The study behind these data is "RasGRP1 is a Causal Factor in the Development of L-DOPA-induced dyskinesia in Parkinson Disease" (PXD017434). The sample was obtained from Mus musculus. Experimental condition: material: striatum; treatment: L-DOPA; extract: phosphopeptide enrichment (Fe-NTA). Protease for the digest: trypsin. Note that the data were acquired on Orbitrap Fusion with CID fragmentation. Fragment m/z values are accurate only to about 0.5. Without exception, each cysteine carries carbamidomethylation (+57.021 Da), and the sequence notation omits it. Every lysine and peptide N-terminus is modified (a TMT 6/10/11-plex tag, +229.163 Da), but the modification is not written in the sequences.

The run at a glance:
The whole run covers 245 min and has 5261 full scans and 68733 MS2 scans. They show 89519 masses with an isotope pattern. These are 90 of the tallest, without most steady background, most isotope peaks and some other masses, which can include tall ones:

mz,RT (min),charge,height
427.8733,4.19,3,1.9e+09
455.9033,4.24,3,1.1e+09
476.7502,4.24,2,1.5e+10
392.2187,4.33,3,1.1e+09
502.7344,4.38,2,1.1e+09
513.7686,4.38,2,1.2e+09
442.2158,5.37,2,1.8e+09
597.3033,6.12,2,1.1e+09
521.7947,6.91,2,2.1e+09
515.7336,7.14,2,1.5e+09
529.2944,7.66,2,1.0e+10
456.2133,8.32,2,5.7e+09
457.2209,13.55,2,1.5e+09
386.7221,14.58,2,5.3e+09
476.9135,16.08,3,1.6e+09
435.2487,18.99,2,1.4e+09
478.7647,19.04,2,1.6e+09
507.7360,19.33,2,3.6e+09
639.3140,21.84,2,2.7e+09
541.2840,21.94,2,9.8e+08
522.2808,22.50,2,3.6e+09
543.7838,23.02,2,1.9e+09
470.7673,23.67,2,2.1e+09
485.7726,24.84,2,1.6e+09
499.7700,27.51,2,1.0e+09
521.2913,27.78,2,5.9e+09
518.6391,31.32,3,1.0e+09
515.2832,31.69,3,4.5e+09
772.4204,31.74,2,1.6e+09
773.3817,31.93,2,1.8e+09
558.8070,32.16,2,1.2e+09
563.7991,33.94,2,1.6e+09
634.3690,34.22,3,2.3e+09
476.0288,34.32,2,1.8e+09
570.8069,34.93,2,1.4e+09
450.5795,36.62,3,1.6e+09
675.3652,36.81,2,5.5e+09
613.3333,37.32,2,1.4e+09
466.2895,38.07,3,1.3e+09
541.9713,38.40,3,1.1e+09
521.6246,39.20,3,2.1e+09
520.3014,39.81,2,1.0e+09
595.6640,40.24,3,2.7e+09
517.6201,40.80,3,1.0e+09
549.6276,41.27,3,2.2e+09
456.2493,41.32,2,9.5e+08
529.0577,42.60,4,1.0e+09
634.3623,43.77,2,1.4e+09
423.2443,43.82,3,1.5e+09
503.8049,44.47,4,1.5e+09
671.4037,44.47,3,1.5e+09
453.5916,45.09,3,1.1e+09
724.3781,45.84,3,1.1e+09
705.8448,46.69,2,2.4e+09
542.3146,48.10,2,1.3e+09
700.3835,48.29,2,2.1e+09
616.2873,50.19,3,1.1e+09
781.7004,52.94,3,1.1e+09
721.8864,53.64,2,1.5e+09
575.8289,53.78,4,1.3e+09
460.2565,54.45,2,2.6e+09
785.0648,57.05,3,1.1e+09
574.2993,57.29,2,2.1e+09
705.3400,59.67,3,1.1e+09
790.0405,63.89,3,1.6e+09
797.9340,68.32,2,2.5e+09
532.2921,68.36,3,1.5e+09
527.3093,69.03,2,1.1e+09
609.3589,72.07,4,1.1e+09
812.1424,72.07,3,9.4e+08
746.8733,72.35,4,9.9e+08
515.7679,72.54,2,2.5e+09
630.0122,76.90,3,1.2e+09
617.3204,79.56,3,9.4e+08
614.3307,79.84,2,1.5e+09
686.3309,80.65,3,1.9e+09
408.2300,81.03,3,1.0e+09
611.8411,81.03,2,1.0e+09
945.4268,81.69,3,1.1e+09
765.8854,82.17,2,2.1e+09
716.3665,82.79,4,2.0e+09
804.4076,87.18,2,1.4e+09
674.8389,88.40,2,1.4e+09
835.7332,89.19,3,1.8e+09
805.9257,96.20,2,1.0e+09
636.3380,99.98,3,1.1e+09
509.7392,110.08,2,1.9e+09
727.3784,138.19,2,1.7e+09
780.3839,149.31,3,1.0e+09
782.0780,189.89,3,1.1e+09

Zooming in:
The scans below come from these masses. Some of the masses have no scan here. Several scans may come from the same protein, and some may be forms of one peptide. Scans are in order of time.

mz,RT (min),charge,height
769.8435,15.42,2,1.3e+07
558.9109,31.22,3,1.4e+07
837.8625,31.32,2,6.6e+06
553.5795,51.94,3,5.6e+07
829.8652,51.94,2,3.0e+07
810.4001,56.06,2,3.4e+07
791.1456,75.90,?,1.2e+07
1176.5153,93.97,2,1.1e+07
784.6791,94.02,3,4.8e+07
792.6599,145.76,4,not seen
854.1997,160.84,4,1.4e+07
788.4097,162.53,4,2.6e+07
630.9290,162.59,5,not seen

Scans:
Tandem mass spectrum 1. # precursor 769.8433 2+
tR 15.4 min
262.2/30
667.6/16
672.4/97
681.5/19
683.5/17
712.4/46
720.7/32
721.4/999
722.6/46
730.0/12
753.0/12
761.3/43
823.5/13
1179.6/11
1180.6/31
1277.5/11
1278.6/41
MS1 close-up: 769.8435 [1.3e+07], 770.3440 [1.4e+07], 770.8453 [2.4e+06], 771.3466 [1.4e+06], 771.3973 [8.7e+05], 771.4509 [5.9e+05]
Match: LHSGS[+79.9663]EGQGDSR
Probability: 30%
Other candidates: LHS[+79.9663]GSEGQGDSR 30%
Too few site-determining ions to place the modification firmly.
Labelled peaks (top candidate):
- 262.2: y2 +SR
- 1277.5: b10
- 1179.6: b10-H3PO4

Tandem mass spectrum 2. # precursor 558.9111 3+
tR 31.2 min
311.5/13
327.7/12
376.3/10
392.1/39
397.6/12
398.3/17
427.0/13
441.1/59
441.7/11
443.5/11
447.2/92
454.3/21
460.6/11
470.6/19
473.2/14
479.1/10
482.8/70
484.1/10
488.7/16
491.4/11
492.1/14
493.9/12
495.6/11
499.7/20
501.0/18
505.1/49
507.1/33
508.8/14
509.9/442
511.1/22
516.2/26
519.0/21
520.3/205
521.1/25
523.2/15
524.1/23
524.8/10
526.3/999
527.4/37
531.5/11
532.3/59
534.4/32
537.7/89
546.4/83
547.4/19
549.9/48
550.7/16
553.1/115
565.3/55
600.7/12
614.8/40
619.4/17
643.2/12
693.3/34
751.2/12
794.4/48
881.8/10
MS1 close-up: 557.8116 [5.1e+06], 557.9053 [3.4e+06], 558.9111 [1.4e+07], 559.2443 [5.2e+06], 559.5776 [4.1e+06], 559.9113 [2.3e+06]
Match: SHS[+79.9663]METM[+15.9949]VGSQR
Probability: 90%
Other candidates: S[+79.9663]HSMETM[+15.9949]VGSQR 10%
Too few site-determining ions to place the modification firmly.
Labelled peaks (top candidate):
- 447.2: y4
- 546.4: y5 +V
- 693.3: y6 +M[+15.9949]
- 794.4: y7 +T
- 454.3: b2 +SH
- 565.3: b7^2+
- 614.8: b8^2+ +V
- 392.1: b5-H3PO4^2+
- 482.8: b6-H2O^2+
- 516.2: b7-H3PO4^2+
- 526.3: prec-H3PO4^3+
- 553.1: prec-H2O^3+
- 547.4: y5 13C

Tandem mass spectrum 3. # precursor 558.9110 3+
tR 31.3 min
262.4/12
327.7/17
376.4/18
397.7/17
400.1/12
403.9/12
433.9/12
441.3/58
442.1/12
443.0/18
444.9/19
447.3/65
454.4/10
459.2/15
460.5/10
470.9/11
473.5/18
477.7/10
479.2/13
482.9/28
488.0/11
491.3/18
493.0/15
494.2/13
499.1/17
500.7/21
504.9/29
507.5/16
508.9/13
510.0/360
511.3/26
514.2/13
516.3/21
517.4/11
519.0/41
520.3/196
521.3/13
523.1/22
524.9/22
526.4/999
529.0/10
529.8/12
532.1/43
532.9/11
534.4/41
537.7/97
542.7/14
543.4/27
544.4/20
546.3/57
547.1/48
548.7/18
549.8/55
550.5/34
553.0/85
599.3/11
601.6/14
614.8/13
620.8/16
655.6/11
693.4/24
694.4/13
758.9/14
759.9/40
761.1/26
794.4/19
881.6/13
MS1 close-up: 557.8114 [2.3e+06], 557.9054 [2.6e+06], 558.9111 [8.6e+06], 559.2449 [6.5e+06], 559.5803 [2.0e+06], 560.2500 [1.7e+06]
The same precursor as scan 2 and at about the same time. The peaks in common include scan 2's y4, y5 and y6.
Match: SHS[+79.9663]METM[+15.9949]VGSQR
Probability: 60%
Other candidates: S[+79.9663]HSMETM[+15.9949]VGSQR 40%
Too few site-determining ions to place the modification firmly.
Labelled peaks (top candidate):
- 447.3: y4
- 546.3: y5 +V
- 693.4: y6 +M[+15.9949]
- 441.3: b5^2+
- 516.3: b7-H3PO4^2+
- 526.4: prec-H3PO4^3+
- 553.0: prec-H2O^3+
- 694.4: y6 13C

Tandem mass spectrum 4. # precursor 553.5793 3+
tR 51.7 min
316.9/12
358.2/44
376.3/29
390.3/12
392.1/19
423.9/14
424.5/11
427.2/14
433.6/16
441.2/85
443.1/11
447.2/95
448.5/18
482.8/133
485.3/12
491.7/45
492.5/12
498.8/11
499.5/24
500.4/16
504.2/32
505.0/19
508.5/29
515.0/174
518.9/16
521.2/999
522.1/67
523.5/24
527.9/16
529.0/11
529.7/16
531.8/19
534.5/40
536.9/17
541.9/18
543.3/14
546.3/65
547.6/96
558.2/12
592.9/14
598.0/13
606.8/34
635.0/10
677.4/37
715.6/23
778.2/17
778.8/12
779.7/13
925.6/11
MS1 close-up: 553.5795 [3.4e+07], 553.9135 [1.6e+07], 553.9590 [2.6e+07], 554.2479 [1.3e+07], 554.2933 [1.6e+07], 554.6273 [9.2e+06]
Against scan 2, this peptide measures about 16.00 Da lighter. Shared peaks include that scan's y4 and y5. Moved by the same mass, divided by the ion's charge: that scan's b8^2+ to 606.8, y6 to 677.4.
Match: SHS[+79.9663]METMVGSQR
Probability: 65%
Other candidates: S[+79.9663]HSMETMVGSQR 35%
Too few site-determining ions to place the modification firmly.
Labelled peaks (top candidate):
- 447.2: y4
- 546.3: y5 +V
- 677.4: y6 +M
- 441.2: b5^2+
- 491.7: b6^2+ +T
- 606.8: b8^2+ +MV
- 482.8: b6-H2O^2+
- 508.5: b7-H3PO4^2+
- 521.2: prec-H3PO4^3+
- 547.6: prec-H2O^3+

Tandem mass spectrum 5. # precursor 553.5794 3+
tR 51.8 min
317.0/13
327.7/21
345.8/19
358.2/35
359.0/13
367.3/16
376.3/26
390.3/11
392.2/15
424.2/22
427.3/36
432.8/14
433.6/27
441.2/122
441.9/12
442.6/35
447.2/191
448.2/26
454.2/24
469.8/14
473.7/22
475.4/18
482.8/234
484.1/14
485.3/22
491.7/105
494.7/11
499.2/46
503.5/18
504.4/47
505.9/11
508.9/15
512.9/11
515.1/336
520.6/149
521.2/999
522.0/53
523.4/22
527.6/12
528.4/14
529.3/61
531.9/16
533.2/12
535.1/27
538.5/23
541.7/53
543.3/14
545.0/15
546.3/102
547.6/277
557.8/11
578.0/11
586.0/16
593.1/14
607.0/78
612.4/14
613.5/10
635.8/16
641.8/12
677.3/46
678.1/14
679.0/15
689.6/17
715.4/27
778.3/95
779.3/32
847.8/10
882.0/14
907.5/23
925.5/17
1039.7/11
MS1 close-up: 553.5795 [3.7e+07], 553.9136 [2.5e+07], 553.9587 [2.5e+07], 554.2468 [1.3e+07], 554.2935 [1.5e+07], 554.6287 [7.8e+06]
Compared with scan 2, the neutral mass is about 16.00 Da lighter. The peaks in common include scan 2's y4 and y5. Moved by the same mass: that scan's y6 to 677.3, y7 to 778.3.
Match: SHS[+79.9663]METMVGSQR
Probability: 85%
Other candidates: S[+79.9663]HSMETMVGSQR 15%
Too few site-determining ions to place the modification firmly.
Labelled peaks (top candidate):
- 447.2: y4
- 546.3: y5 +V
- 677.3: y6 +M
- 778.3: y7 +T
- 907.5: y8 +E
- 441.2: b5^2+
- 491.7: b6^2+ +T
- 529.3: y5-NH3
- 523.4: b3-H3PO4
- 327.7: b4-H3PO4^2+
- 482.8: b6-H2O^2+
- 521.2: prec-H3PO4^3+
- 547.6: prec-H2O^3+
- 448.2: y4 13C
- 678.1: y6 13C
- 779.3: y7 13C

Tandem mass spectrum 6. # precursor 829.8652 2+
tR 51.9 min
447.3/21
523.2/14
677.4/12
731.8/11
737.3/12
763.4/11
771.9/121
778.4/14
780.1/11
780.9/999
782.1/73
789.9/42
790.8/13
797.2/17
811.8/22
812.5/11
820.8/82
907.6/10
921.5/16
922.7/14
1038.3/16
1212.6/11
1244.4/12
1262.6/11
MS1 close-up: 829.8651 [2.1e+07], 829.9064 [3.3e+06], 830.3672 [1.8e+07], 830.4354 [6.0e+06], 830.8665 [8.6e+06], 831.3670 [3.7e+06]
Match: S[+79.9663]HSMETMVGSQR
Probability: 65%
Other candidates: SHS[+79.9663]METMVGSQR 35%
Too few site-determining ions to place the modification firmly.
Labelled peaks (top candidate):
- 447.3: y4
- 1212.6: b8
- 523.2: b3-H3PO4
- 780.9: prec-H3PO4^2+
- 820.8: prec-H2O^2+

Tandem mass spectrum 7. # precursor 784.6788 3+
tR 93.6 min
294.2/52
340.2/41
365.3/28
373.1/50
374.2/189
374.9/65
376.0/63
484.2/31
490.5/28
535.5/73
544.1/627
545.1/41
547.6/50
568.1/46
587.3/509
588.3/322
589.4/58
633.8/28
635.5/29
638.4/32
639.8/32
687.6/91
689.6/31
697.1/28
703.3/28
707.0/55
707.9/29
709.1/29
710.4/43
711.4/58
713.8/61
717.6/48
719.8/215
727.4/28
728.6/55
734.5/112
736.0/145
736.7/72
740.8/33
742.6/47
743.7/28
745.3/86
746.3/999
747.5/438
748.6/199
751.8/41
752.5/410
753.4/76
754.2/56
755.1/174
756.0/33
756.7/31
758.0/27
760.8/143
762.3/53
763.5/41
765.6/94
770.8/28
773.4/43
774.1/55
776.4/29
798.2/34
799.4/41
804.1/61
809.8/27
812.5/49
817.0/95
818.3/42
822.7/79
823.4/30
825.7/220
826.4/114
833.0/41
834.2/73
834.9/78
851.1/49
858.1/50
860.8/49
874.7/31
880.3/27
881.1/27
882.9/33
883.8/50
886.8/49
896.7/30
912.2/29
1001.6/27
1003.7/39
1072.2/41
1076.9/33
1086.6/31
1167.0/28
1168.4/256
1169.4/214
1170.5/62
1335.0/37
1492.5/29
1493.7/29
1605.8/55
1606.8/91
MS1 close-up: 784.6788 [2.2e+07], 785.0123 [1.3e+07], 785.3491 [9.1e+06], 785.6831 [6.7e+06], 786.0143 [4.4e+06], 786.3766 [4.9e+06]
Match: SETS[+79.9663]SNPSS[+79.9663]PEICPNK
Probability: 40%
Other candidates: SETSS[+79.9663]NPSS[+79.9663]PEICPNK 15%; SET[+79.9663]SSNPSS[+79.9663]PEICPNK 10%; S[+79.9663]ETSSNPSS[+79.9663]PEICPNK 10%
Too few site-determining ions to place the modification firmly.
Labelled peaks (top candidate):
- 490.5: y2 +NK
- 587.3: y3 +P
- 374.2: y4^2+ +C
- 1086.6: y7 +PEI
- 544.1: y7^2+
- 719.8: y10^2+ +PSS[+79.9663]
- 776.4: y11^2+ +N
- 1492.5: b11
- 746.3: b11^2+
- 727.4: y11-H3PO4^2+
- 703.3: b5-H3PO4
- 1168.4: b9-H3PO4
- 752.5: prec-H3PO4^3+
- 1169.4: b9-H3PO4 13C
- 1493.7: b11 13C

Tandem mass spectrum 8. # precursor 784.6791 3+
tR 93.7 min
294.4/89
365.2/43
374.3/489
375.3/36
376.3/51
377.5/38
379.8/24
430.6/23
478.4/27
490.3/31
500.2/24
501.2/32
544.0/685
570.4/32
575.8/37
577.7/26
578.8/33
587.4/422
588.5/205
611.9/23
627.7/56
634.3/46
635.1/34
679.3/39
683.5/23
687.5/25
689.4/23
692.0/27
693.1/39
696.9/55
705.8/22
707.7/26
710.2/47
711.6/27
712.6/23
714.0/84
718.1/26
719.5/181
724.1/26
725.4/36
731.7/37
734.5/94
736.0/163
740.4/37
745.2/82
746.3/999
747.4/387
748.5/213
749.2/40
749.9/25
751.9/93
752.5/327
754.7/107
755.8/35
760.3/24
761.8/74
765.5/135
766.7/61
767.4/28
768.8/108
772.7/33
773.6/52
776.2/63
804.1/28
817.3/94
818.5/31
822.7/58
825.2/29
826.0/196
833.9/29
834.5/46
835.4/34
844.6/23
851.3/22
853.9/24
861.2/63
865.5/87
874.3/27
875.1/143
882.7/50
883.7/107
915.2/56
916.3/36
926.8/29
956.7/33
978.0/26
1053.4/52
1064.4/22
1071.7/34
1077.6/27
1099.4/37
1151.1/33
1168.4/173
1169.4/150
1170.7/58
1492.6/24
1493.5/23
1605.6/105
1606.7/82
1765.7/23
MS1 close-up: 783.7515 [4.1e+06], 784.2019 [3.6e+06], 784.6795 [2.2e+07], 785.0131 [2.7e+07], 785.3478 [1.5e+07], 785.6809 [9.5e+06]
Match: SETSSNPS[+79.9663]S[+79.9663]PEICPNK
Probability: 65%
Other candidates: SETSS[+79.9663]NPSS[+79.9663]PEICPNK 25%; SETS[+79.9663]SNPSS[+79.9663]PEICPNK 5%
Too few site-determining ions to place the modification firmly.
Labelled peaks (top candidate):
- 376.3: y1 +K
- 490.3: y2 +N
- 587.4: y3 +P
- 294.4: y3^2+
- 374.3: y4^2+ +C
- 544.0: y7^2+ +PEI
- 634.3: b4
- 1099.4: b8
- 1492.6: b11 +S[+79.9663]PE
- 1605.6: b12 +I
- 1765.7: b13 +C
- 883.7: b13^2+
- 570.4: y3-NH3
- 767.4: y11-H3PO4^2+
- 817.3: b6-H2O
- 1168.4: b9-H3PO4
- 754.7: b12-H3PO4^2+
- 834.5: b13-H3PO4^2+
- 588.5: y3 13C
- 818.5: b6-H2O 13C
- 1169.4: b9-H3PO4 13C
- 1493.5: b11 13C
- 1606.7: b12 13C

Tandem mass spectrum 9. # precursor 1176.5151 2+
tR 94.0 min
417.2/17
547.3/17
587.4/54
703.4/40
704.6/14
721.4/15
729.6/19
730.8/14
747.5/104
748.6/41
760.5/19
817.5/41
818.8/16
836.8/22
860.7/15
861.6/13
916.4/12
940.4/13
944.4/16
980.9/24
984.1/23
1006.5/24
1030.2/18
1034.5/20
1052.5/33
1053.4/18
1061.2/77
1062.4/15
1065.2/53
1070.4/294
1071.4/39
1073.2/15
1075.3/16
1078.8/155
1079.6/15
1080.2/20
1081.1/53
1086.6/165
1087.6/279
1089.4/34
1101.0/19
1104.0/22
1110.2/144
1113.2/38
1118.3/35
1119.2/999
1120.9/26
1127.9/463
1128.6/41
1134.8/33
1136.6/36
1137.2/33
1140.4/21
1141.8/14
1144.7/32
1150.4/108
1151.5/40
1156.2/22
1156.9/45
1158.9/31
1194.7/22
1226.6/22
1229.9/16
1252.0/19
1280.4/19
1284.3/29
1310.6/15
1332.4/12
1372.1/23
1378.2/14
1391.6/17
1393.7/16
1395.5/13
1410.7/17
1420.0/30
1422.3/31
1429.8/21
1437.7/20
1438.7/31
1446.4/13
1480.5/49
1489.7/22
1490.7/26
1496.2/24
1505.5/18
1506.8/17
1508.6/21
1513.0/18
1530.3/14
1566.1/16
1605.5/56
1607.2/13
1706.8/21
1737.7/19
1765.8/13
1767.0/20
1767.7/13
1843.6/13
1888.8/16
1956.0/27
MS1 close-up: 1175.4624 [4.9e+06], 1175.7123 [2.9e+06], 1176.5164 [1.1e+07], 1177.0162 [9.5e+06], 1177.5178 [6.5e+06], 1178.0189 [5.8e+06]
Match: SETSSNPS[+79.9663]S[+79.9663]PEICPNK
Probability: 35%
Other candidates: SETSS[+79.9663]NPSS[+79.9663]PEICPNK 25%; SETS[+79.9663]SNPSS[+79.9663]PEICPNK 15%; SETSS[+79.9663]NPS[+79.9663]SPEICPNK 5%
Too few site-determining ions to place the modification firmly.
Labelled peaks (top candidate):
- 587.4: y3 +PNK
- 747.5: y4 +C
- 1086.6: y7 +PEI
- 1605.5: b12
- 703.4: b5-H2O
- 817.5: b6-H2O
- 1127.9: prec-H3PO4^2+
- 748.6: y4 13C

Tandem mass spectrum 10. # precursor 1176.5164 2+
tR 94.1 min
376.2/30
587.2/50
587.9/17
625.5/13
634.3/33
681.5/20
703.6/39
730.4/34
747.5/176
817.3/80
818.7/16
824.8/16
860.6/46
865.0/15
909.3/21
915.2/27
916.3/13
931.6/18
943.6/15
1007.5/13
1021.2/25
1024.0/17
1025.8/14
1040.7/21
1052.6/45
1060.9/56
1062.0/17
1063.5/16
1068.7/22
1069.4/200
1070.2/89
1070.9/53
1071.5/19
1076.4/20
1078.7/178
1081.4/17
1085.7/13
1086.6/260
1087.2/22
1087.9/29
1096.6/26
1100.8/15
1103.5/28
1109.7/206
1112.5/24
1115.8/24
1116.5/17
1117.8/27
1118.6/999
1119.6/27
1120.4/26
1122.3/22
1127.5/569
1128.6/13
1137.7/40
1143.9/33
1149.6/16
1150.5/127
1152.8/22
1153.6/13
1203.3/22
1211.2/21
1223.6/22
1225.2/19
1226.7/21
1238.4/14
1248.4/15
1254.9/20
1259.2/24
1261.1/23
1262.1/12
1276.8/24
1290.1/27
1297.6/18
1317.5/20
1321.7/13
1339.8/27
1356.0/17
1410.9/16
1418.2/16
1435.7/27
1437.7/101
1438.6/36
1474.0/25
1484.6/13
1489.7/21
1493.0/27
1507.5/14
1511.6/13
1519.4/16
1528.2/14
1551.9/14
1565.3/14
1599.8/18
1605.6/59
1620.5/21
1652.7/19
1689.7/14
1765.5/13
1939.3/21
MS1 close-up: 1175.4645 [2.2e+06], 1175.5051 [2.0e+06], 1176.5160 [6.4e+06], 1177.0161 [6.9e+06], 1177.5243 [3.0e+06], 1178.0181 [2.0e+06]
Match: SETSS[+79.9663]NPSS[+79.9663]PEICPNK
Probability: 60%
Other candidates: SETSS[+79.9663]NPS[+79.9663]SPEICPNK 15%; SETS[+79.9663]SNPSS[+79.9663]PEICPNK 5%; S[+79.9663]ETSSNPSS[+79.9663]PEICPNK 5%
Too few site-determining ions to place the modification firmly.
Labelled peaks (top candidate):
- 376.2: y1 +K
- 587.2: y3 +PN
- 747.5: y4 +C
- 860.6: y5 +I
- 1086.6: y7 +PE
- 1437.7: y10 +PSS[+79.9663]
- 634.3: b4
- 1605.6: b12
- 730.4: y4-NH3
- 1068.7: y7-H2O
- 1069.4: y7-NH3
- 817.3: b6-H3PO4
- 1507.5: b12-H3PO4
- 1127.5: prec-H3PO4^2+
- 1438.6: y10 13C

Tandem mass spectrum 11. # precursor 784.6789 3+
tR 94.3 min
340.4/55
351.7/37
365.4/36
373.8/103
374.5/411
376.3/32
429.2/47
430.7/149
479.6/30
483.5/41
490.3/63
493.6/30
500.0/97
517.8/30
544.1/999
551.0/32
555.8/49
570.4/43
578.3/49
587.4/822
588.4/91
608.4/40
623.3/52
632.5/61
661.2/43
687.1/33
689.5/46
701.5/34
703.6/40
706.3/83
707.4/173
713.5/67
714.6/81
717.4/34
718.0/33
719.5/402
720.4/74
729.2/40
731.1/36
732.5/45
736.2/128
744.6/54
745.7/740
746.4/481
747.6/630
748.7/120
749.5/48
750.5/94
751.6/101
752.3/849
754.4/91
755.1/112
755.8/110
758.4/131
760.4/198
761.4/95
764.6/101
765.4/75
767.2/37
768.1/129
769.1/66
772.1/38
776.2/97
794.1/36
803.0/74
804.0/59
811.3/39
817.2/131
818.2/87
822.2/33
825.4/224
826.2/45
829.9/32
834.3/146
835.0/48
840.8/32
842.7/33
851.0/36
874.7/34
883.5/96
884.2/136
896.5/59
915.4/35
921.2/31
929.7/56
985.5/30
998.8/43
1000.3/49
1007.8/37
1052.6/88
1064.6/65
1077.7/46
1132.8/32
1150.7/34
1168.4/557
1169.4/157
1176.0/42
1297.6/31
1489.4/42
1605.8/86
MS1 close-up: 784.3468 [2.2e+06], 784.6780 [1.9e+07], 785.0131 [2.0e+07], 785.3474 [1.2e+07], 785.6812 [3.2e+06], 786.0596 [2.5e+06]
Match: SETS[+79.9663]SNPSS[+79.9663]PEICPNK
Probability: 40%
Other candidates: SET[+79.9663]SSNPSS[+79.9663]PEICPNK 25%; SETSS[+79.9663]NPSS[+79.9663]PEICPNK 15%; S[+79.9663]ETSSNPSS[+79.9663]PEICPNK 10%
Too few site-determining ions to place the modification firmly.
Labelled peaks (top candidate):
- 376.3: y1 +K
- 490.3: y2 +N
- 587.4: y3 +P
- 747.6: y4 +C
- 374.5: y4^2+
- 430.7: y5^2+ +I
- 544.1: y7^2+ +PE
- 719.5: y10^2+ +PSS[+79.9663]
- 776.2: y11^2+ +N
- 915.4: b6
- 746.4: b11^2+
- 1605.8: b12 +I
- 883.5: b13^2+ +C
- 570.4: y3-NH3
- 578.3: y8-H3PO4^2+
- 1168.4: b9-H3PO4
- 754.4: b12-H3PO4^2+
- 834.3: b13-H3PO4^2+
- 752.3: prec-H3PO4^3+
- 588.4: y3 13C
- 748.7: y4 13C
- 1169.4: b9-H3PO4 13C

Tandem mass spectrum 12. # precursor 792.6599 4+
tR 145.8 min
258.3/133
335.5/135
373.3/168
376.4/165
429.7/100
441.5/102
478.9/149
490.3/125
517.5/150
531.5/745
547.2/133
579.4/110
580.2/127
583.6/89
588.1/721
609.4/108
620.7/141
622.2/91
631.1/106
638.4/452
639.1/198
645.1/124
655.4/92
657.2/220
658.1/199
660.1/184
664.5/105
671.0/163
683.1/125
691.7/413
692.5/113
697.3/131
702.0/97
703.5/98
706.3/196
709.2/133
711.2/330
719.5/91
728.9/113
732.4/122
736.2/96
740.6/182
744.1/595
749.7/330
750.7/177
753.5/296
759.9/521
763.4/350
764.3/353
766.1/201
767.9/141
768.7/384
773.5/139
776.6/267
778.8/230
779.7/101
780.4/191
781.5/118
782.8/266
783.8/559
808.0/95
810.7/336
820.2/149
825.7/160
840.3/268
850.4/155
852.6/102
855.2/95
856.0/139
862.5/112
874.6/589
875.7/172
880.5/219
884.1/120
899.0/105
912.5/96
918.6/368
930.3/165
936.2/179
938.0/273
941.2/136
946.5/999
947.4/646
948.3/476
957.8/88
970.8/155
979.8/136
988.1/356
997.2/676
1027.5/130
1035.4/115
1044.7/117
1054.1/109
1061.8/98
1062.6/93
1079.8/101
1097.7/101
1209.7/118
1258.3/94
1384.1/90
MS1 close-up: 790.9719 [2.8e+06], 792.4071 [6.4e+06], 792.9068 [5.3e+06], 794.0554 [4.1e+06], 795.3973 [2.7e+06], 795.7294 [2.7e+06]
Match: NM[+15.9949]TVEQLLTGSPTS[+79.9663]PTVEPEKPTR with an M+1 precursor
Probability: 35%
Other candidates: NM[+15.9949]TVEQLLTGSPTSPT[+79.9663]VEPEKPTR with an M+1 precursor 10%
Too few site-determining ions to place the modification firmly.
Labelled peaks (top candidate):
- 373.3: y3 +PTR
- 874.6: y13^2+
- 946.5: y15^2+ +GS
- 997.2: y16^2+ +T
- 531.5: b7^2+
- 767.9: prec-H3PO4^4+

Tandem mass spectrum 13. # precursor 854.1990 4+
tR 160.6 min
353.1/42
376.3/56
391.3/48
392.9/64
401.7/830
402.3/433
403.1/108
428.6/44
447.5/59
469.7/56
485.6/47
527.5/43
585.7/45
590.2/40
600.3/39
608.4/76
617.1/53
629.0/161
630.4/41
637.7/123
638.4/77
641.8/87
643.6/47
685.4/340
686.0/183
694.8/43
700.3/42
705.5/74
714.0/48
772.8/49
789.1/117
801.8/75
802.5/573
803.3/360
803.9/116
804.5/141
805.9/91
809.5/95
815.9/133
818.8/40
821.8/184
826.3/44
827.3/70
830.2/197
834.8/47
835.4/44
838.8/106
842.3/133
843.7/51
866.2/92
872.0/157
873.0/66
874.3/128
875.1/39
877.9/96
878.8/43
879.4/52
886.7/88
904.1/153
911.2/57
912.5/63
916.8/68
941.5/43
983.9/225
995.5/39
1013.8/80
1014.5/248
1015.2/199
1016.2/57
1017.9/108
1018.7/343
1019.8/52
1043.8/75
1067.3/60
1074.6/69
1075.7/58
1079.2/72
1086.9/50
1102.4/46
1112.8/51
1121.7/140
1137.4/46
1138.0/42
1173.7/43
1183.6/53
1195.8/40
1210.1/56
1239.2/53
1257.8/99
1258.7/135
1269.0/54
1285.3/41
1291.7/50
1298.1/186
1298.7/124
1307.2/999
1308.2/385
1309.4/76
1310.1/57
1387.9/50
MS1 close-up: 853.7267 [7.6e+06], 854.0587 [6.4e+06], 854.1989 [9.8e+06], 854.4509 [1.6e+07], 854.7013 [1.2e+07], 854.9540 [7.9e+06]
Match: QELANSSDVTLPDRPLS[+79.9663]PPLTAPPTMK
Probability: 80%
Other candidates: QELANSSDVTLPDRPLSPPLT[+79.9663]APPTMK 10%
Too few site-determining ions to place the modification firmly.
Labelled peaks (top candidate):
- 376.3: y1 +K
- 608.4: y3 +TM
- 705.5: y4 +P
- 802.5: y5 +P
- 401.7: y5^2+
- 830.2: y13^2+
- 1014.5: y16^2+ +PDR
- 600.3: b3 +QEL
- 1074.6: b8
- 1173.7: b9 +V
- 983.9: b16^2+
- 941.5: b7-H2O
- 1257.8: b22-H3PO4^2+
- 1075.7: b8 13C

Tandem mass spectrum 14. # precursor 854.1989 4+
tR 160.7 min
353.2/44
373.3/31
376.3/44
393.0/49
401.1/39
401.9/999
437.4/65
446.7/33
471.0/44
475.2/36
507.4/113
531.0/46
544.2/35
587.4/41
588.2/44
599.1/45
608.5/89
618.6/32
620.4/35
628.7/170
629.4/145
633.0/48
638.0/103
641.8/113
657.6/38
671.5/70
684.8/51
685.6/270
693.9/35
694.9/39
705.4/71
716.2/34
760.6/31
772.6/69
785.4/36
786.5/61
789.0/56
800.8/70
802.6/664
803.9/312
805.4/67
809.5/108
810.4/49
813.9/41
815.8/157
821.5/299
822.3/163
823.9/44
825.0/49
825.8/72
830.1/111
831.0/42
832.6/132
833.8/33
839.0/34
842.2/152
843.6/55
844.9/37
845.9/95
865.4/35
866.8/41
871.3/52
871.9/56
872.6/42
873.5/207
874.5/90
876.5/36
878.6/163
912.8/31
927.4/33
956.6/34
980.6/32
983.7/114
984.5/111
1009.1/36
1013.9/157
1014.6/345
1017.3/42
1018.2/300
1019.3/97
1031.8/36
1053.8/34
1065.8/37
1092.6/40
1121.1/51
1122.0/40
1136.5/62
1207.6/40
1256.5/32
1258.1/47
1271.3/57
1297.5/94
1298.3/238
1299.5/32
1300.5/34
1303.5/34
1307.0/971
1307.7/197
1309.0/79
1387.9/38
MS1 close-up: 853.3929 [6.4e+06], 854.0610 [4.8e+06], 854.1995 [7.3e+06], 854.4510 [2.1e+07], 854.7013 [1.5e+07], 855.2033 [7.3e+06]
Match: QELANSSDVTLPDRPLS[+79.9663]PPLTAPPTMK
Probability: 95%
Labelled peaks:
- 376.3: y1 +K
- 507.4: y2 +M
- 608.5: y3 +T
- 705.4: y4 +P
- 802.6: y5 +P
- 401.9: y5^2+
- 873.5: y6 +A
- 641.8: y10^2+
- 671.5: b4
- 872.6: b6 +NS
- 1387.9: b11
- 878.6: b14^2+ +PDR
- 983.7: b16^2+ +PL
- 1307.0: b22^2+
- 1018.2: b17-H3PO4^2+
- 874.5: y6 13C

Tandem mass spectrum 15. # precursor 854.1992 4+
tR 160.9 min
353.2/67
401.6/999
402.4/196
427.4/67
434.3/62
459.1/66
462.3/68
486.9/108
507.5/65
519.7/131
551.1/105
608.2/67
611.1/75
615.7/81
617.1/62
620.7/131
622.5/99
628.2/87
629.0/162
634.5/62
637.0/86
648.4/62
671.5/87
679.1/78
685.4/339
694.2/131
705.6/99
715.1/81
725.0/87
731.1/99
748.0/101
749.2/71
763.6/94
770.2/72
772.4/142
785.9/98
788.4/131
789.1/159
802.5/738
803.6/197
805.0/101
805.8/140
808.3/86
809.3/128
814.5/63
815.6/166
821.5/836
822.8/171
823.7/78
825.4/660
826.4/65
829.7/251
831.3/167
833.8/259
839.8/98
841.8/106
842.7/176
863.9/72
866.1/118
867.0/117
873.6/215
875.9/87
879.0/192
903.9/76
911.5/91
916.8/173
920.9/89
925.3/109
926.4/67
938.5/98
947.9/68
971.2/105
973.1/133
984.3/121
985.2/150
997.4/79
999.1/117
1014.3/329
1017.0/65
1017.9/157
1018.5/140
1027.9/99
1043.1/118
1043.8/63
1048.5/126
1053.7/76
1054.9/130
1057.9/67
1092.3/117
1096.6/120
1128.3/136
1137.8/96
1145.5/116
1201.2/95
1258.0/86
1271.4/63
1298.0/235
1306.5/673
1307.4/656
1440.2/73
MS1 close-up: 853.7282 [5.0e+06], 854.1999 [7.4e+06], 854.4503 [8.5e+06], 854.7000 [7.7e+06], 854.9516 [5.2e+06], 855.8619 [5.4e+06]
Same precursor as scan 14 and at about the same time. The peaks in common include scan 14's b4, y2, y3, y5, y5^2+ and y6.
Match: QELANSSDVTLPDRPLS[+79.9663]PPLTAPPTMK
Probability: 65%
Other candidates: QELANS[+79.9663]SDVTLPDRPLSPPLTAPPTMK 15%; QELANSS[+79.9663]DVTLPDRPLSPPLTAPPTMK 10%; QELANSSDVT[+79.9663]LPDRPLSPPLTAPPTMK 5%
Too few site-determining ions to place the modification firmly.
Labelled peaks (top candidate):
- 507.5: y2 +MK
- 608.2: y3 +T
- 353.2: y4^2+ +P
- 802.5: y5 +P
- 401.6: y5^2+
- 873.6: y6 +A
- 725.0: y11^2+
- 1014.3: y16^2+
- 671.5: b4
- 1258.0: b22-H3PO4^2+
- 459.1: a2
- 1306.5: b22^2+ or b23-H3PO4^2+
- 803.6: y5 13C

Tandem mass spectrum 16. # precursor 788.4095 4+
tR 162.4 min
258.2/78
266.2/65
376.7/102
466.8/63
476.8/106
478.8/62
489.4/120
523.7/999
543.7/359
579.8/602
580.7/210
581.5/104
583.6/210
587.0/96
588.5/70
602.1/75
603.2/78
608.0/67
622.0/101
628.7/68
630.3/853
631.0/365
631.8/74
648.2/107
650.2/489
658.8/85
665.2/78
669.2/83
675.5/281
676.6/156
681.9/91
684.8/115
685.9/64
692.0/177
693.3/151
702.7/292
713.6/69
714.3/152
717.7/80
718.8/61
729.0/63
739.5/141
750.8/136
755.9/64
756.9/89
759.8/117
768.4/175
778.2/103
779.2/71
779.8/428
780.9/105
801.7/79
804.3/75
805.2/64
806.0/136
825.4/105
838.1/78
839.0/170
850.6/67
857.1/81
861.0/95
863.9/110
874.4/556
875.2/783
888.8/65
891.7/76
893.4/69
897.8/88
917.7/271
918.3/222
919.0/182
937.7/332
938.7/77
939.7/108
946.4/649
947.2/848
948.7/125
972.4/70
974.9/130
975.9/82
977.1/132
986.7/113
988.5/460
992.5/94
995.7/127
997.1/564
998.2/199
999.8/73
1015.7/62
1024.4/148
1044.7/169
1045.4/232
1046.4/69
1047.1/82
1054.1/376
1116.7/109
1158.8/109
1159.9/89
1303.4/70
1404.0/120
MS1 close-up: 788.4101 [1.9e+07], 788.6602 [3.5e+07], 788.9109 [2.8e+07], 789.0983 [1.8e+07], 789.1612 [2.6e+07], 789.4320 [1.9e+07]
Match: NMTVEQLLTGSPTS[+79.9663]PTVEPEKPTR
Probability: 80%
Other candidates: NMTVEQLLTGSPT[+79.9663]SPTVEPEKPTR 5%
Too few site-determining ions to place the modification firmly.
Labelled peaks (top candidate):
- 478.8: y6^2+
- 543.7: y7^2+ +E
- 692.0: y10^2+ +PTV
- 874.4: y13^2+ +PTS[+79.9663]
- 583.6: y13^3+
- 918.3: y14^2+ +S
- 946.4: y15^2+ +G
- 997.1: y16^2+ +T
- 665.2: y16^3+
- 675.5: b4
- 804.3: b5 +E
- 1158.8: b8 +QLL
- 801.7: b13^2+
- 258.2: y2-H2O
- 579.8: y14-H3PO4^3+ or b8^2+
- 750.8: b12^2+ or y19-H3PO4^3+
- 676.6: b4 13C
- 1159.9: b8 13C

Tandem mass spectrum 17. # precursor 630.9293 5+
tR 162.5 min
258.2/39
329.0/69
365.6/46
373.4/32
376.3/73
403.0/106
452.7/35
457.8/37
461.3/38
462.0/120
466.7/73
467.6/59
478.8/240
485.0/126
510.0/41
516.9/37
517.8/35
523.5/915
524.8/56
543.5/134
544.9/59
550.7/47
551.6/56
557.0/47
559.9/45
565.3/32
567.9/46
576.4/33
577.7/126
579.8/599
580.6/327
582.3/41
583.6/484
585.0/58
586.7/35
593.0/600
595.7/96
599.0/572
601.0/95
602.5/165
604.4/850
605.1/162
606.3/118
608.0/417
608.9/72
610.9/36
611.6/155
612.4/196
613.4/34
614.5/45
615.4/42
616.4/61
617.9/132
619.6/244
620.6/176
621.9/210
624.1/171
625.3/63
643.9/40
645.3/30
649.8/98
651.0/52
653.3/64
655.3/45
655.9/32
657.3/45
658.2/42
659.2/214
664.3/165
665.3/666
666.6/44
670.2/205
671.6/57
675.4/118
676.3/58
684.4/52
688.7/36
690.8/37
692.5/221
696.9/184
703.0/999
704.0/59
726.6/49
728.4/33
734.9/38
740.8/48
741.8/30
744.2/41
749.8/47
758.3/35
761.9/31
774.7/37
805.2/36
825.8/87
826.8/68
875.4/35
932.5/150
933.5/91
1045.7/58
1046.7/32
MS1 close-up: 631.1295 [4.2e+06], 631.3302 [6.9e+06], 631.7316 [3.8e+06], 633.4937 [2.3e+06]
Match: NMTVEQLLTGSPTS[+79.9663]PTVEPEKPTR
Probability: 70%
Other candidates: NMTVEQLLTGS[+79.9663]PTSPTVEPEKPTR 10%; NMTVEQLLT[+79.9663]GSPTSPTVEPEKPTR 5%; NMTVEQLLTGSPT[+79.9663]SPTVEPEKPTR 5%
Too few site-determining ions to place the modification firmly.
Labelled peaks (top candidate):
- 373.4: y3 +PTR
- 478.8: y6^2+ +PEK
- 543.5: y7^2+ +E
- 593.0: y8^2+ +V
- 583.6: y13^3+
- 665.3: y16^3+ +TGS
- 703.0: y17^3+ +L
- 576.4: b3 +NMT
- 675.4: b4 +V
- 932.5: b6 +EQ
- 1045.7: b7 +L
- 523.5: b7^2+
- 599.0: y15-H3PO4^3+
- 579.8: b8^2+ or y14-H3PO4^3+
- 825.8: y12^2+ or y13-H3PO4^2+
- 611.6: prec-H3PO4^5+
- 676.3: b4 13C
- 1046.7: b7 13C

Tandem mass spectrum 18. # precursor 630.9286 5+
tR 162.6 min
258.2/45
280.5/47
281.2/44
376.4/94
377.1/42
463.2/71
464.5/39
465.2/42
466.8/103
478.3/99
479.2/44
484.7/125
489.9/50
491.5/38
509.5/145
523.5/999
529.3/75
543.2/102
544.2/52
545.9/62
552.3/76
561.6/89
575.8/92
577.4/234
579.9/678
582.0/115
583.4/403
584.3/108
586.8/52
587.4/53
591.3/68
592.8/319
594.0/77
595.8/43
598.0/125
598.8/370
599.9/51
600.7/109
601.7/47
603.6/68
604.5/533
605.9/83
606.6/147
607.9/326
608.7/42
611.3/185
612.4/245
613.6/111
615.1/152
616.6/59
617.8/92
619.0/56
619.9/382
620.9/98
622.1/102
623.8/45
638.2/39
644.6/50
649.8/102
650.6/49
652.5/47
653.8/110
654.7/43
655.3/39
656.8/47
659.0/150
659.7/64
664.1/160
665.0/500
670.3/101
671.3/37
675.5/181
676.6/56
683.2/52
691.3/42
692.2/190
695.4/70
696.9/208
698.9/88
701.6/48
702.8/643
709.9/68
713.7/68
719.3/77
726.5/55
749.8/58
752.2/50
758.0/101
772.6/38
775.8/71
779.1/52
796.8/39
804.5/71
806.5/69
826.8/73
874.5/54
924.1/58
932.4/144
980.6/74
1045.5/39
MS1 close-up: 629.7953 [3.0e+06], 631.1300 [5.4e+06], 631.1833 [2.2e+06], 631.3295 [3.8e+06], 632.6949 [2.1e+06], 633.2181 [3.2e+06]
Match: NMTVEQLLTGSPTS[+79.9663]PTVEPEKPTR
Probability: 80%
Labelled peaks:
- 592.8: y8^2+
- 874.5: y13^2+
- 583.4: y13^3+
- 665.0: y16^3+ +TGS
- 702.8: y17^3+ +L
- 675.5: b4
- 804.5: b5 +E
- 932.4: b6 +Q
- 1045.5: b7 +L
- 523.5: b7^2+
- 579.9: b8^2+ or y14-H3PO4^3+
- 611.3: prec-H3PO4^5+
- 676.6: b4 13C

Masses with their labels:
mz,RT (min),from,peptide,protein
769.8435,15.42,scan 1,LHSGS[+79.9663]EGQGDSR (only a guess),"Rap1gap2, if the peptide is right"
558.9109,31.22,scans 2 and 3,SHS[+79.9663]METM[+15.9949]VGSQR (site uncertain),Rap1gap2
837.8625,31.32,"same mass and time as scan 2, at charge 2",SHS[+79.9663]METM[+15.9949]VGSQR (site uncertain),Rap1gap2
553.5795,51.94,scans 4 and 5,SHS[+79.9663]METMVGSQR (site uncertain),Rap1gap2
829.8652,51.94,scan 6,S[+79.9663]HSMETMVGSQR (site uncertain),Rap1gap2
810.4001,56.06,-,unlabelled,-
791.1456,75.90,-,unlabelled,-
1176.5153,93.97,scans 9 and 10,SETSS[+79.9663]NPSS[+79.9663]PEICPNK (site uncertain),Rap1gap2
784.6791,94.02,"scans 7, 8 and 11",SETSSNPS[+79.9663]S[+79.9663]PEICPNK (site uncertain),Rap1gap2
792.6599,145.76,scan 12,NM[+15.9949]TVEQLLTGSPTS[+79.9663]PTVEPEKPTR with an M+1 precursor (only a guess),"Ube2o, if the peptide is right"
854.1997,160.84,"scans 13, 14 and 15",QELANSSDVTLPDRPLS[+79.9663]PPLTAPPTMK,Rap1gap2
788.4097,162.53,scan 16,NMTVEQLLTGSPTS[+79.9663]PTVEPEKPTR (site uncertain),Ube2o
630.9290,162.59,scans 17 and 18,NMTVEQLLTGSPTS[+79.9663]PTVEPEKPTR (uncertain),"Ube2o, if the peptide is right"

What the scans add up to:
- Scans 2, 3, 4, 5, 6, 8, 9, 10, 11, 13, 14 and 15: 3 peptides of Rap1 GTPase-activating protein 2 (Rap1gap2, Q5SVL6). These scans cover residues 10-36, 486-497 and 586-601 of its 712 residues. Scans 1 and 7 may belong here too.